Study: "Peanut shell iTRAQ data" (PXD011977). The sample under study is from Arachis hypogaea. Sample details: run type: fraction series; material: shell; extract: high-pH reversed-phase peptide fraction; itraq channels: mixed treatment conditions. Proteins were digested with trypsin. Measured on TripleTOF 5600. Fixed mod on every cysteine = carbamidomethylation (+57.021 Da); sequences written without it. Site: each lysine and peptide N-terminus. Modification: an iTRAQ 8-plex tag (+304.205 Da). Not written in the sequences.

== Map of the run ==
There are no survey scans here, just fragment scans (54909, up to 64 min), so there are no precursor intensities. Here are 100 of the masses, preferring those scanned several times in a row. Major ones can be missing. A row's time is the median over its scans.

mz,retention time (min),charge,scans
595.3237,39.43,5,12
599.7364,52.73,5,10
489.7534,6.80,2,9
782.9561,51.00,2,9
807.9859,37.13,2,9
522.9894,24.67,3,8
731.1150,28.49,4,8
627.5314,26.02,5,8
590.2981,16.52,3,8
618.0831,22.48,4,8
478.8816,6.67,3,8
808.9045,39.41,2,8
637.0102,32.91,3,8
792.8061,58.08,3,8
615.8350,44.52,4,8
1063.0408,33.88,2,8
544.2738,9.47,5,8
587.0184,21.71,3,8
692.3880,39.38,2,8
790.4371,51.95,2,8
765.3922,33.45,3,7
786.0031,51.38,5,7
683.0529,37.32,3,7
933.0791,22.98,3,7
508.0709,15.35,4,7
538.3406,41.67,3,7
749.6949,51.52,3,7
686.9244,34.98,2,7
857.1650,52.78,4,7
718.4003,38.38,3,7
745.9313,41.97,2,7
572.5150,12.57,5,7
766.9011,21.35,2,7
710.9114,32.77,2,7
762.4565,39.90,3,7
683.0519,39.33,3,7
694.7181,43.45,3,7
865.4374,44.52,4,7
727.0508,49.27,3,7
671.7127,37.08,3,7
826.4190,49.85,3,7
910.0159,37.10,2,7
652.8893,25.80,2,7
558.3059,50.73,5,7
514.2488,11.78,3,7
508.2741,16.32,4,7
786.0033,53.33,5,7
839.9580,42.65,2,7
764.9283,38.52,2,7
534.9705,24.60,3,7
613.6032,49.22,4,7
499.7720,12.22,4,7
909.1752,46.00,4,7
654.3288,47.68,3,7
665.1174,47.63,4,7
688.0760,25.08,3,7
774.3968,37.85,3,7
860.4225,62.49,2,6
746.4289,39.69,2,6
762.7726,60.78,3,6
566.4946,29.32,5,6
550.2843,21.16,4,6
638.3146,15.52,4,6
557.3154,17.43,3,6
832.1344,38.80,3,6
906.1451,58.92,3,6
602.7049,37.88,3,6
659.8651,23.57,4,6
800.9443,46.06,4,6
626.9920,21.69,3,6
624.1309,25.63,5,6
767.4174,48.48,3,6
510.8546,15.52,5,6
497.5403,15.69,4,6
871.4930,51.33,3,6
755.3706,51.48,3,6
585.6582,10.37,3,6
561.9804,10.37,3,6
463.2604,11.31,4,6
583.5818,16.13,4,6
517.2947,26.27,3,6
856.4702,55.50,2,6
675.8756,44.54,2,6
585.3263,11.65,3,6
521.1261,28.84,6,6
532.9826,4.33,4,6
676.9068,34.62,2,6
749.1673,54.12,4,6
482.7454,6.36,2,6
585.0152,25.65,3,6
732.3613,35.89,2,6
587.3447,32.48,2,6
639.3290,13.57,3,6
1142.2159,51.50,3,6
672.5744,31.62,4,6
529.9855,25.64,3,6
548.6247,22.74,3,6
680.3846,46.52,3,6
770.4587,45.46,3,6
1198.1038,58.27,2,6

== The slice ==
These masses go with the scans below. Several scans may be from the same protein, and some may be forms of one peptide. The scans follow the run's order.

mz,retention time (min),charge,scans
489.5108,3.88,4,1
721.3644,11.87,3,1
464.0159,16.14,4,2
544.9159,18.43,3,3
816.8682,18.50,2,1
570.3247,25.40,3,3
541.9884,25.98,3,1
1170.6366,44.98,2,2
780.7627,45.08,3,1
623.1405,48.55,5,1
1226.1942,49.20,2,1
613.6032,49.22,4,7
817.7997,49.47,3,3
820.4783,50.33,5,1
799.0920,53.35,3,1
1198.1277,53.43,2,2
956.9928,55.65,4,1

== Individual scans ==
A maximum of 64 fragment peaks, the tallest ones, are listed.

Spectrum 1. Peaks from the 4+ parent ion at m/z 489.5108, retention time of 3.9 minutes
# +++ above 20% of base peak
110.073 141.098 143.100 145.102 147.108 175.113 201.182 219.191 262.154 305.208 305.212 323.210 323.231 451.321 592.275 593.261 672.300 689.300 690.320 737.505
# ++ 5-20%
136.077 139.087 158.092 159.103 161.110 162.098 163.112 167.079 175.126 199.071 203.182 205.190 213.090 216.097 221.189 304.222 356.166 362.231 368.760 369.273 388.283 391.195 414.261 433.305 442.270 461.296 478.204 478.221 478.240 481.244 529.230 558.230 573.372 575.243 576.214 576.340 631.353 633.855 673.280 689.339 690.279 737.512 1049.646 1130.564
Ions assigned: 262.154 = y2, 305.212 = whole tag, 672.300 = y6-17, 592.275 = y5, 478.221 = y4, 1049.646 = b4, 575.243 = y5-17, 737.512 = b1, 158.092 = y1-17, 391.195 = y3
Candidate: KPTNTDPNSESR via the M+1 peak
Match probability: 60%
Not ruled out: KPTN[Deamidated]TDPNSESR, 20%
Deamidation and a 13C precursor both add about 1 Da.
Source protein: Lipoxygenase (Ahy_A09g046047, A0A445BNU6), if the peptide is right

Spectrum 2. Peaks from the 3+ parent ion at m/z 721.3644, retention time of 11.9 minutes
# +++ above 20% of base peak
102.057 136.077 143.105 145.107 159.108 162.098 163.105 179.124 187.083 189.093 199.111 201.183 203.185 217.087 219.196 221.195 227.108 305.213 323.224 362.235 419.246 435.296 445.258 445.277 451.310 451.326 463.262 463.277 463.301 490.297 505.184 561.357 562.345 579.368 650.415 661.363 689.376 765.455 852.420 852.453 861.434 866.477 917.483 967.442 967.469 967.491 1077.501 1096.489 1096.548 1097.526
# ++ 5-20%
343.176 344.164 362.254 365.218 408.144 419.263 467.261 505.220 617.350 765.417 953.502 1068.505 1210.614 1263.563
Ions assigned: 689.376 = b4, 463.277 = b2, 451.326 = y1, 765.455 = y4, 136.077 = Y immonium, 562.345 = y2-17, 1096.489 = b7, 967.469 = b6, 579.368 = y2, 650.415 = y3, 866.477 = y5, 445.277 = b2-18, 362.235 = b1, 305.213 = whole tag, 852.453 = b5, 953.502 = y6
Candidate: GTPEYDELSTN[Deamidated]AQK
Match probability: 95%
Source protein: Lipoxygenase (Ahy_A09g046047, A0A445BNU6)

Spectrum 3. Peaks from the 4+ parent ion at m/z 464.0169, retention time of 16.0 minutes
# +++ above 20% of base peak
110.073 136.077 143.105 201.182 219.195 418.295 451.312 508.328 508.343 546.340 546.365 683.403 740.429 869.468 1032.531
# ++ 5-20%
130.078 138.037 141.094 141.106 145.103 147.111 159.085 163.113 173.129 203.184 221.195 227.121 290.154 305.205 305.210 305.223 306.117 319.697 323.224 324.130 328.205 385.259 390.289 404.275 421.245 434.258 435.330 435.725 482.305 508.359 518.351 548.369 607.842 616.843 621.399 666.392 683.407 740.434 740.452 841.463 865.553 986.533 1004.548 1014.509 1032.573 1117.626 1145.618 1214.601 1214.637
Ions assigned: 869.468 = b5, 418.295 = b1, 110.073 = H immonium, 451.312 = y1, 508.343 = y2, 546.365 = b2, 1032.531 = b6, 136.077 = Y immonium, 1004.548 = a6, 305.210 = whole tag, 324.130 = int HGE, 1214.637 = b8-18, 1117.626 = a7, 1145.618 = b7, 518.351 = a2, 683.407 = b3, 306.117 = int HGE-18, 616.843 = b8^2, 666.392 = b3-17, 1014.509 = b6-18, 740.434 = b4
Candidate: LQHGEYLSLGK
Match probability: 99%
Source protein: AMP-dependent synthetase/ligase domain-containing protein (Ahy_A09g045562, A0A445BMM9)

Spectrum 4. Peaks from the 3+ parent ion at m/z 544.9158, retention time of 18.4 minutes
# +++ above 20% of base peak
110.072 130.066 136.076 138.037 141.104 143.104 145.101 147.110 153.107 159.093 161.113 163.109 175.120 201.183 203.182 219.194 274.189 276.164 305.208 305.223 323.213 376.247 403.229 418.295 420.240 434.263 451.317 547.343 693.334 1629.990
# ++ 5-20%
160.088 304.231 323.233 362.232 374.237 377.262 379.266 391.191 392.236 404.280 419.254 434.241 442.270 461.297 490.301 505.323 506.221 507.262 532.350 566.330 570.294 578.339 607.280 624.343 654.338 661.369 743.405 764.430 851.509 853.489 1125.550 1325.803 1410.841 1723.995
Ions assigned: 159.093 = W immonium, 175.120 = y1, 420.240 = b1, 276.164 = y2, 693.334 = b4, 607.280 = y5, 391.191 = y3, 506.221 = y4, 507.262 = b2
Candidate: DSADFWTN[Deamidated]DTR
Match probability: 80%
Source protein: Lipoxygenase (Ahy_A09g046047, A0A445BNU6), if the peptide is right

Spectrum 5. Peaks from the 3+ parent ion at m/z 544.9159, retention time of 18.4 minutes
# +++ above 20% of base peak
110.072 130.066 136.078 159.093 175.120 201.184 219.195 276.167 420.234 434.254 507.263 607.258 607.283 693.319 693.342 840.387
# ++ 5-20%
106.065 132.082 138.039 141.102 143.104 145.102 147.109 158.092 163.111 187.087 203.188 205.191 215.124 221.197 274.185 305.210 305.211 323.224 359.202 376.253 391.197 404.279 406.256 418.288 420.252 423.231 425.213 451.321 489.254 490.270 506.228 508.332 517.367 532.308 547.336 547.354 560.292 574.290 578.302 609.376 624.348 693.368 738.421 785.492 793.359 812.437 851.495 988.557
Ions assigned: 276.167 = y2, 159.093 = W immonium, 693.342 = b4, 175.120 = y1, 420.234 = b1, 607.258 = y5, 507.263 = b2, 305.211 = whole tag, 793.359 = y6, 391.197 = y3, 158.092 = y1-17, 506.228 = y4, 560.292 = b3-18, 578.302 = b3, 489.254 = b2-18
Candidate: DSADFWTN[Deamidated]DTR
Match probability: 98%
Source protein: Lipoxygenase (Ahy_A09g046047, A0A445BNU6)

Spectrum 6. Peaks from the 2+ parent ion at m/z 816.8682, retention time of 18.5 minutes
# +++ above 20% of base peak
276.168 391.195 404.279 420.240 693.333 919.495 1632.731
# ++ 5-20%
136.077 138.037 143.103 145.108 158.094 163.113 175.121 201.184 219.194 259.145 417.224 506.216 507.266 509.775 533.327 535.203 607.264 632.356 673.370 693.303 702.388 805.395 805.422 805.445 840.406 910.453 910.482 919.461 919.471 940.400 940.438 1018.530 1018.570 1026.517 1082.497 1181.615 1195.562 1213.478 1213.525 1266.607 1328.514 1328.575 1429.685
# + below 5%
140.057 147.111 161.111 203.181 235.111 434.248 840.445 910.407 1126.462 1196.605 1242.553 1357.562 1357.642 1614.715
Same neutral mass as scan 5, in a different charge state and at about the same time. Recurring here: that scan's b1, b2, b4, y1, y2, y3, y4 and y5.
Ions assigned: 276.168 = y2, 1632.731 = parent, 391.195 = y3, 420.240 = b1, 693.333 = b4, 175.121 = y1, 940.400 = y7, 506.216 = y4, 1213.525 = y10, 259.145 = y2-17, 840.406 = b5, 158.094 = y1-17, 607.264 = y5, 507.266 = b2, 1357.562 = b9, 1126.462 = y9, 1242.553 = b8
Candidate: DSADFWTN[Deamidated]DTR
Match probability: 99%
Source protein: Lipoxygenase (Ahy_A09g046047, A0A445BNU6)

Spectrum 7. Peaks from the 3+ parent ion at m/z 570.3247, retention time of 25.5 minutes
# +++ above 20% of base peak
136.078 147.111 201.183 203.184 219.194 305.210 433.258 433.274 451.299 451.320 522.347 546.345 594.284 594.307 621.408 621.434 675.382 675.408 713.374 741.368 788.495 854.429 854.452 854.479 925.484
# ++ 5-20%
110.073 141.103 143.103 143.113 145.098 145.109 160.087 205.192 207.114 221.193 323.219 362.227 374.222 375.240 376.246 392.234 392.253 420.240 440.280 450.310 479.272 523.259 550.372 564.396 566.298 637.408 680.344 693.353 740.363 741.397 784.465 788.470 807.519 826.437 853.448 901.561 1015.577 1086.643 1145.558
Ions assigned: 594.307 = b3, 136.078 = Y immonium, 451.320 = y1, 741.368 = b4, 925.484 = b6, 305.210 = whole tag, 854.452 = b5, 621.434 = y3, 713.374 = a4, 564.396 = y2, 1145.558 = b8, 566.298 = a3, 479.272 = b2
Candidate: SSDFLAYGIK
Match probability: 99%
Source protein: Lipoxygenase (Ahy_A09g046047, A0A445BNU6)

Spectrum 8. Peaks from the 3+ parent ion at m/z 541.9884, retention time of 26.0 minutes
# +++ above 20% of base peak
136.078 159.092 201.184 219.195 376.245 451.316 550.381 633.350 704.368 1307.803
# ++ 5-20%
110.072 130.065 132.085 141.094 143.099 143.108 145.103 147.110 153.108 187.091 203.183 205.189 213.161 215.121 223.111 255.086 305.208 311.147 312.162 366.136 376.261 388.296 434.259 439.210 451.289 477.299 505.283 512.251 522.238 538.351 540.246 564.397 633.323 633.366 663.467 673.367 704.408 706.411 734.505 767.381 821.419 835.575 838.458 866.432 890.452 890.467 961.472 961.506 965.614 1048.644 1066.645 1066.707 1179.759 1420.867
Ions assigned: 451.316 = y1, 159.092 = W immonium, 376.245 = b1, 550.381 = y2, 633.350 = b3, 505.283 = b2, 961.506 = b6, 734.505 = y4, 663.467 = y3, 890.467 = b5, 477.299 = a2
Candidate: AEQAWALVK
Match probability: 99%
Source protein: Lachrymatory-factor synthase (Ahy_B06g085364, A0A444YUC9)

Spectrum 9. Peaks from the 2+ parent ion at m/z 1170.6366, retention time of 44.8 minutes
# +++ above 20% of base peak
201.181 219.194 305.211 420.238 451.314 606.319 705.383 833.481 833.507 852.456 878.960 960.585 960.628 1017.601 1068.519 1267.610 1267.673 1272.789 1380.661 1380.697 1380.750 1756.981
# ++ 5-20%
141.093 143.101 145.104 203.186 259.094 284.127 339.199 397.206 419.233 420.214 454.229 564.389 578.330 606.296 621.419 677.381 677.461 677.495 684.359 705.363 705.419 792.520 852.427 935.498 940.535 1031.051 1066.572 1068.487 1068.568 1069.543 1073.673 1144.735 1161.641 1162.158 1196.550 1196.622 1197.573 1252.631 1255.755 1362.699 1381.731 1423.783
Ions assigned: 960.585 = y6, 420.238 = b1, 451.314 = y1, 1380.697 = b9, 1267.610 = b8, 705.383 = b3, 606.319 = b2, 1068.519 = b6, 852.456 = b4, 305.211 = whole tag, 1272.789 = y9, 677.381 = a3, 397.206 = int LPAD, 1073.673 = y7, 578.330 = a2, 935.498 = b5-18, 677.495 = y3, 1161.641 = parent-18^2, 792.520 = y4, 1144.735 = y8, 1362.699 = b9-18, 1162.158 = parent-17^2, 1255.755 = y9-17
Candidate: DWVFTDQALPADLIK
Match probability: 99%
Source protein: Lipoxygenase (Ahy_A09g046047, A0A445BNU6)

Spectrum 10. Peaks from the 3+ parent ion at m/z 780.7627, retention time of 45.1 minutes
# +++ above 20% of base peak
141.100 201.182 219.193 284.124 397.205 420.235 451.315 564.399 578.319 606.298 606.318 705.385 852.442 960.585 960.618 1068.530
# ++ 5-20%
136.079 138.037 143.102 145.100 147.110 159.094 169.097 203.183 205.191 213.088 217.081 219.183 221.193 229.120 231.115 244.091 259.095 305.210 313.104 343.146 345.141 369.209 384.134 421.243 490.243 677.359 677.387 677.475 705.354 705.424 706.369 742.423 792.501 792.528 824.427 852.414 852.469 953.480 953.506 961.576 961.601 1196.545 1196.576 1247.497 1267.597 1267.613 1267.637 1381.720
Same neutral mass as scan 9, at another charge and at about the same time. Shared peaks include that scan's b1, b2, b3, b4, b6, b8, y1 and y4.
Ions assigned: 705.385 = b3, 451.315 = y1, 420.235 = b1, 284.124 = int PAD, 606.318 = b2, 960.618 = y6, 1068.530 = b6, 564.399 = y2, 578.319 = a2, 397.205 = int LPAD, 852.469 = b4, 345.141 = int TDQ, 953.506 = b5, 1267.637 = b8, 677.387 = a3, 244.091 = int DQ, 159.094 = W immonium, 169.097 = int PA, 1196.576 = b7, 305.210 = whole tag, 217.081 = int TD, 677.475 = y3, 792.501 = y4
Candidate: DWVFTDQALPADLIK
Match probability: 99%
Source protein: Lipoxygenase (Ahy_A09g046047, A0A445BNU6)

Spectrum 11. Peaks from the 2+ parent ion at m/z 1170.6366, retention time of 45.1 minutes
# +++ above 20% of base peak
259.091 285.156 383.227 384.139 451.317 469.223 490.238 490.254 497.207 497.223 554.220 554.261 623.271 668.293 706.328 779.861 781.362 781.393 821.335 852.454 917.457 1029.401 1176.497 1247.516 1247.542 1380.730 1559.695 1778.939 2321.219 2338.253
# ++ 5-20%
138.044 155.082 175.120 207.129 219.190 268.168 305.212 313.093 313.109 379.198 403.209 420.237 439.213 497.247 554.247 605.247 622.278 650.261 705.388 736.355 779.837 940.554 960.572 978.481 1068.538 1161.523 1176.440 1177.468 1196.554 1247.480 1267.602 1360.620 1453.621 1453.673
The same precursor as scan 9 and at about the same time. Recurring here: scan 9's b1, b3, b4, b6, b8 and y1.
Ions assigned: 451.317 = y1, 1380.730 = b9, 852.454 = b4, 1267.602 = b8, 1068.538 = b6, 305.212 = whole tag, 420.237 = b1, 705.388 = b3
Candidate: DWVFTDQALPADLIK
Match probability: 90%
Source protein: Lipoxygenase (Ahy_A09g046047, A0A445BNU6)

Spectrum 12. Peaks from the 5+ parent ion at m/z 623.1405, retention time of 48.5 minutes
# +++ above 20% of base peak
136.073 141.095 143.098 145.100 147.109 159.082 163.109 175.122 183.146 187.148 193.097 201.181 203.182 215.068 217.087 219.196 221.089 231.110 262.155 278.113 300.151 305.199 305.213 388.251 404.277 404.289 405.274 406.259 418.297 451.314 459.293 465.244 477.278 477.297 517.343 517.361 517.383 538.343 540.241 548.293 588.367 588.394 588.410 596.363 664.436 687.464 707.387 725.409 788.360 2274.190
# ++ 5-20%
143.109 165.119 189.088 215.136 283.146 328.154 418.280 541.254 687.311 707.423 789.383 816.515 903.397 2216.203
Ions assigned: 136.073 = Y immonium, 477.297 = b2, 725.409 = b4, 2274.190 = y17, 406.259 = b1, 664.436 = y3, 305.213 = whole tag, 175.122 = y1, 278.113 = int GYG, 596.363 = a3, 459.293 = b2-18
Candidate: TAFTIGYGLPLRDFLFESDGKR
Match probability: 90%
Source protein: Dolichyl-diphosphooligosaccharide--protein glycosyltransferase subunit 1 (Ahy_A08g037775, A0A445BRS1)

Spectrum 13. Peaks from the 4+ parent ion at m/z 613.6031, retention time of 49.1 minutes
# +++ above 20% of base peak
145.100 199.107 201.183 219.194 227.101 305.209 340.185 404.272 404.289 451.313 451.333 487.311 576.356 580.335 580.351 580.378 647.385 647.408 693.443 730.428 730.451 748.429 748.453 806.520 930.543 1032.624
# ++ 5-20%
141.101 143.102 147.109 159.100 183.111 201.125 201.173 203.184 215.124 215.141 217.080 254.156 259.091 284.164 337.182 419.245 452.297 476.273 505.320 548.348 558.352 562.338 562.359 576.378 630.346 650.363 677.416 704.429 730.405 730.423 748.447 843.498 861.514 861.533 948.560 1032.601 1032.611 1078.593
Ions assigned: 451.313 = y1, 580.351 = y2, 404.272 = b1, 647.408 = b4, 576.356 = b3, 930.543 = b7-18, 693.443 = y3, 748.453 = b5, 340.185 = int PEL, 487.311 = b2-18, 730.451 = b5-18, 305.209 = whole tag, 1032.624 = y6, 806.520 = y4, 505.320 = b2, 843.498 = y13-18^2, 861.533 = b6, 562.359 = y2-18, 558.352 = b3-18, 948.560 = b7
Candidate: VTAATLSELSAAPELLEK
Match probability: 99%
Source protein: Nicalin (Ahy_B03g068667, A0A445AAF9)

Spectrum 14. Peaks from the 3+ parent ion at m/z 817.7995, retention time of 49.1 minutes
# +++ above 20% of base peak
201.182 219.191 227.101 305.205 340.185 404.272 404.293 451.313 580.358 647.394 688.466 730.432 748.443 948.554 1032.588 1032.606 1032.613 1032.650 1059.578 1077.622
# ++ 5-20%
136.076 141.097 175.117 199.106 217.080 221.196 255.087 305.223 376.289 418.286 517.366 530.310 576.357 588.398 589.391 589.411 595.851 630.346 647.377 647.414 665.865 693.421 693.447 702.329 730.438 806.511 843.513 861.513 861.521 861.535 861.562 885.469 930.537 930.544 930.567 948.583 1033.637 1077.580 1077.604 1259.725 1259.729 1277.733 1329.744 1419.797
Same neutral mass as scan 13, in a different charge state and at about the same time. The peaks in common include that scan's b5, b6, b7, y1, y2, y3, y4 and y6.
Ions assigned: 404.272 = b1, 1032.613 = y6, 451.313 = y1, 580.358 = y2, 1059.578 = b8-18, 647.394 = b4, 748.443 = b5, 340.185 = int PEL, 948.554 = b7, 576.357 = b3, 806.511 = y4, 1419.797 = b12, 843.513 = b6-18, 693.447 = y3, 861.535 = b6, 930.567 = b7-18, 376.289 = a1, 1277.733 = b10, 730.438 = b5-18, 1077.604 = b8, 1259.725 = b10-18
Candidate: VTAATLSELSAAPELLEK
Match probability: 99%
Source protein: Nicalin (Ahy_B03g068667, A0A445AAF9)

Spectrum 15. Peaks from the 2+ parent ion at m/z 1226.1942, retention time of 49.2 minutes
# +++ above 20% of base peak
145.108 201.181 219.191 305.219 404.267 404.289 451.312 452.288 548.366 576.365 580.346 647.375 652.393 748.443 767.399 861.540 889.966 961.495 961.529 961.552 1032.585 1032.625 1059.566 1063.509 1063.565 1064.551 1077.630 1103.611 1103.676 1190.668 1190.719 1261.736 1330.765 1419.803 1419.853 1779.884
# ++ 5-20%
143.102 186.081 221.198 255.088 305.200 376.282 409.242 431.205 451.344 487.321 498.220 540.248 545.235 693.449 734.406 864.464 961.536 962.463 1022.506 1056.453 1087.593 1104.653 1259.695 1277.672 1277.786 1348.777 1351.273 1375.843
Same neutral mass as scan 14, in a different charge state and at about the same time. Recurring here: scan 14's b3, b5, b6, b12, y1, y3 and y6.
Ions assigned: 1032.625 = y6, 451.312 = y1, 576.365 = b3, 1077.630 = b8, 861.540 = b6, 1261.736 = y9, 1419.803 = b12, 1103.676 = y7, 748.443 = b5, 404.289 = b1, 1190.719 = b9, 1330.765 = b11-18, 548.366 = a3, 693.449 = y3, 1259.695 = b10-18, 376.282 = a1, 1348.777 = b11, 487.321 = b2-18
Candidate: VTAATLSELSAAPELLEK
Match probability: 99%
Source protein: Nicalin (Ahy_B03g068667, A0A445AAF9)

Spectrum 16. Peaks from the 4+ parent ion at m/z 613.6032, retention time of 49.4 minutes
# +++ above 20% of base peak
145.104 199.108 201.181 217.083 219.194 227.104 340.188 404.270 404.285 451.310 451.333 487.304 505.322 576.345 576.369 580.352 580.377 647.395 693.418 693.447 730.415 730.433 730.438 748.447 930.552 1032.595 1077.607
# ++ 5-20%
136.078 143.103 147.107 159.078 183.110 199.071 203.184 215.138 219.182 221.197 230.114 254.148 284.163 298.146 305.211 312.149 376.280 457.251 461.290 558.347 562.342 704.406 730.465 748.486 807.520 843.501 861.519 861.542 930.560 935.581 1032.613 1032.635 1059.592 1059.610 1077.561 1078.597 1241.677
Same precursor as scan 13 and at about the same time. Shared peaks include scan 13's b3, b4, b5, b6, y1, y2, y3 and y6.
Ions assigned: 647.395 = b4, 580.352 = y2, 451.310 = y1, 227.104 = int PE, 748.447 = b5, 730.438 = b5-18, 404.285 = b1, 340.188 = int PEL, 505.322 = b2, 576.369 = b3, 693.447 = y3, 199.108 = int PE-28, 1077.607 = b8, 217.083 = int SE, 562.342 = y2-18, 1032.635 = y6, 558.347 = b3-18, 930.560 = b7-18, 1059.592 = b8-18, 230.114 = int SAA, 305.211 = whole tag, 159.078 = int SA, 861.542 = b6, 376.280 = a1, 215.138 = int TL, 843.501 = y13-18^2, 199.071 = int SE-18, 935.581 = y5
Candidate: VTAATLSELSAAPELLEK
Match probability: 99%
Source protein: Nicalin (Ahy_B03g068667, A0A445AAF9)

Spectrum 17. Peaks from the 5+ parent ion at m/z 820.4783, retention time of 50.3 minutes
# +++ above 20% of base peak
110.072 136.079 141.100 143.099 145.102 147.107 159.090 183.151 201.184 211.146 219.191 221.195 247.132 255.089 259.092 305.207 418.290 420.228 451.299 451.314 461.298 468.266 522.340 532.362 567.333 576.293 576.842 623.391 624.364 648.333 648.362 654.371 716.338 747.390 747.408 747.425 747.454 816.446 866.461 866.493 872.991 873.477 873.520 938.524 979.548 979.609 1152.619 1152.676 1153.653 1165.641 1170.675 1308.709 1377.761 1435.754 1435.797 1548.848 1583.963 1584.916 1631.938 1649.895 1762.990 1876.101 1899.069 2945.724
Ions assigned: 816.446 = b14-18^2, 1876.101 = b16, 1762.990 = b15, 451.314 = y1, 1152.676 = y8, 1548.848 = b13, 1631.938 = b14-18, 1649.895 = b14, 648.362 = b3, 747.425 = b4, 1435.797 = b12, 872.991 = b15-18^2, 654.371 = b10^2, 576.842 = y8^2, 623.391 = y3, 2945.724 = b23, 110.072 = H immonium, 1170.675 = b9
Candidate: DLDVPVIGGHAGITILPLLSQVKPPSTFTAK via the M+1 peak
Match probability: 85%
Not ruled out: DLDVPVIGGHAGITILPLLSQ[Deamidated]VKPPSTFTAK, 5%
Deamidation and a 13C precursor both add about 1 Da.
Source protein: Malate dehydrogenase (Ahy_B05g079758, A0A444ZAV9)

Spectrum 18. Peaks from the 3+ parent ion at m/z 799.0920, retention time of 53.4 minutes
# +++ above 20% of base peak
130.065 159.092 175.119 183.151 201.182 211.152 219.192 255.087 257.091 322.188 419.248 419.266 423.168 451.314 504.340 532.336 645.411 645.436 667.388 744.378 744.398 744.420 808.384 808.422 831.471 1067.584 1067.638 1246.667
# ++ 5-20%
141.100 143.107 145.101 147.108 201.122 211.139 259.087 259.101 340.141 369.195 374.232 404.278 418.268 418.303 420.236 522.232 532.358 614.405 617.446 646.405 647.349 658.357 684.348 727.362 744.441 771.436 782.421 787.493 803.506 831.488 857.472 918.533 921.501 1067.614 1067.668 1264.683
Ions assigned: 532.336 = b2, 419.248 = b1, 159.092 = W immonium, 645.436 = b3, 322.188 = y2, 1246.667 = b9-18, 175.119 = y1, 504.340 = a2, 831.488 = b4, 647.349 = y5-64, 921.501 = y7, 1264.683 = b9, 918.533 = b5, 803.506 = a4
Candidate: NILWSTTGSPLIPLM[Oxidation]EFR
Match probability: 99%
Source protein: UspA domain-containing protein (Ahy_A03g016709, A0A445E443)

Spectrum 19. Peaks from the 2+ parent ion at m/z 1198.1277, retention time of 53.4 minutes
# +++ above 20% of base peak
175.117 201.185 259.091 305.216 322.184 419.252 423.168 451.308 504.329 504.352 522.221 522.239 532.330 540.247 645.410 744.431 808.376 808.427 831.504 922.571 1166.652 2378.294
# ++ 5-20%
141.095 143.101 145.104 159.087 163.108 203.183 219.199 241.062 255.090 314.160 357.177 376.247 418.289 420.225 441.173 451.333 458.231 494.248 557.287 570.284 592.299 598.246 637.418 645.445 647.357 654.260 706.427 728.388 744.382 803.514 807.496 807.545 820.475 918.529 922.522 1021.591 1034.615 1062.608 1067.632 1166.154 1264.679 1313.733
The same neutral mass as scan 18, in a different charge state and at about the same time. The peaks in common include that scan's b1, b2, b4, b5, b9, y1 and y2.
Ions assigned: 419.252 = b1, 532.330 = b2, 645.410 = b3, 322.184 = y2, 175.117 = y1, 831.504 = b4, 918.529 = b5, 1264.679 = b9
Candidate: NILWSTTGSPLIPLM[Oxidation]EFR
Match probability: 90%
Source protein: UspA domain-containing protein (Ahy_A03g016709, A0A445E443)

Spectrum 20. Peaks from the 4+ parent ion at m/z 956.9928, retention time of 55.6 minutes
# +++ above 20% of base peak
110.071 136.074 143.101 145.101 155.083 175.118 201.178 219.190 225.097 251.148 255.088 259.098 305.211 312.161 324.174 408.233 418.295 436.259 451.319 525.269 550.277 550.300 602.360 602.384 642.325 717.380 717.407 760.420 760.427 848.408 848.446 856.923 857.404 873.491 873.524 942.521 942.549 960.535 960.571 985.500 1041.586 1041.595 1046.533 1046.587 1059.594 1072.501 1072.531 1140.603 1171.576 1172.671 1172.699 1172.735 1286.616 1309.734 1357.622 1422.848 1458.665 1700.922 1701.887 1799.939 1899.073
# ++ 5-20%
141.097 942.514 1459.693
Ions assigned: 110.071 = H immonium, 550.300 = b2, 602.360 = y6, 1700.922 = b12, 1172.699 = b8, 1309.734 = b9, 436.259 = b1, 942.549 = b6-18, 175.118 = y1, 1286.616 = y12, 1422.848 = b10, 136.074 = Y immonium, 760.427 = b4, 873.524 = b5, 1899.073 = b14, 717.380 = y7, 1171.576 = y11, 848.446 = y8, 155.083 = int PG, 985.500 = y9, 251.148 = int LH, 960.535 = b6, 1072.531 = y10, 305.211 = whole tag, 225.097 = int SH, 1041.595 = b7-18
Candidate: MNPLISVLHLYDVVNTPGVTADVSHMDTGAVVR
Match probability: 99%
Source protein: Malate dehydrogenase (Ahy_B05g079758, A0A444ZAV9)

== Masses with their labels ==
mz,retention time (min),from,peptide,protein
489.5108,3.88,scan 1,KPTNTDPNSESR via the M+1 peak (uncertain),"Lipoxygenase (A0A445BNU6), if the peptide is right"
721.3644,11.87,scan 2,GTPEYDELSTN[Deamidated]AQK,Lipoxygenase (A0A445BNU6)
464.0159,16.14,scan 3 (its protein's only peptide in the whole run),LQHGEYLSLGK,AMP-dependent synthetase/ligase domain-containing protein (A0A445BMM9) (rests on one peptide)
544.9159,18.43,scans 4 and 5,DSADFWTN[Deamidated]DTR,Lipoxygenase (A0A445BNU6)
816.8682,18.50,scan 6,DSADFWTN[Deamidated]DTR,Lipoxygenase (A0A445BNU6)
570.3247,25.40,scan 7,SSDFLAYGIK,Lipoxygenase (A0A445BNU6)
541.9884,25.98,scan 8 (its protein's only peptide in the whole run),AEQAWALVK,Lachrymatory-factor synthase (A0A444YUC9) (rests on one peptide)
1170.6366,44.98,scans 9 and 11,DWVFTDQALPADLIK,Lipoxygenase (A0A445BNU6)
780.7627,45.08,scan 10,DWVFTDQALPADLIK,Lipoxygenase (A0A445BNU6)
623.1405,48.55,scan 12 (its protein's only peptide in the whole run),TAFTIGYGLPLRDFLFESDGKR,Dolichyl-diphosphooligosaccharide--protein glycosyltransferase subunit 1 (A0A445BRS1) (rests on one peptide)
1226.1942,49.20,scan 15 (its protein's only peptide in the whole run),VTAATLSELSAAPELLEK,Nicalin (A0A445AAF9) (rests on one peptide)
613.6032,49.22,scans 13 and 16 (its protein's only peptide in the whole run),VTAATLSELSAAPELLEK,Nicalin (A0A445AAF9) (rests on one peptide)
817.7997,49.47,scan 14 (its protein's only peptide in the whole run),VTAATLSELSAAPELLEK,Nicalin (A0A445AAF9) (rests on one peptide)
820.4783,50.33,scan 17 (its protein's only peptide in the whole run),DLDVPVIGGHAGITILPLLSQVKPPSTFTAK via the M+1 peak,Malate dehydrogenase (A0A444ZAV9) (rests on one peptide)
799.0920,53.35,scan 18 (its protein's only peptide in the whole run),NILWSTTGSPLIPLM[Oxidation]EFR,UspA domain-containing protein (A0A445E443) (rests on one peptide)
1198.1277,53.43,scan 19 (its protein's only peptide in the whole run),NILWSTTGSPLIPLM[Oxidation]EFR,UspA domain-containing protein (A0A445E443) (rests on one peptide)
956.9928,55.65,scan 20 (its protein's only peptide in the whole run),MNPLISVLHLYDVVNTPGVTADVSHMDTGAVVR,Malate dehydrogenase (A0A444ZAV9) (rests on one peptide)

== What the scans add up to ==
- Scans 2, 5, 6, 7, 9, 10 and 11: 4 peptides of Lipoxygenase (Ahy_A09g046047, A0A445BNU6). These scans cover residues 266-275, 589-603, 735-748 and 784-794 of its 855 residues. Scans 1 and 4 may belong here too.
- Scans 17 and 20: 2 peptides of Malate dehydrogenase (Ahy_B05g079758, A0A444ZAV9). These scans cover residues 92-124 and 237-267 of its 382 residues.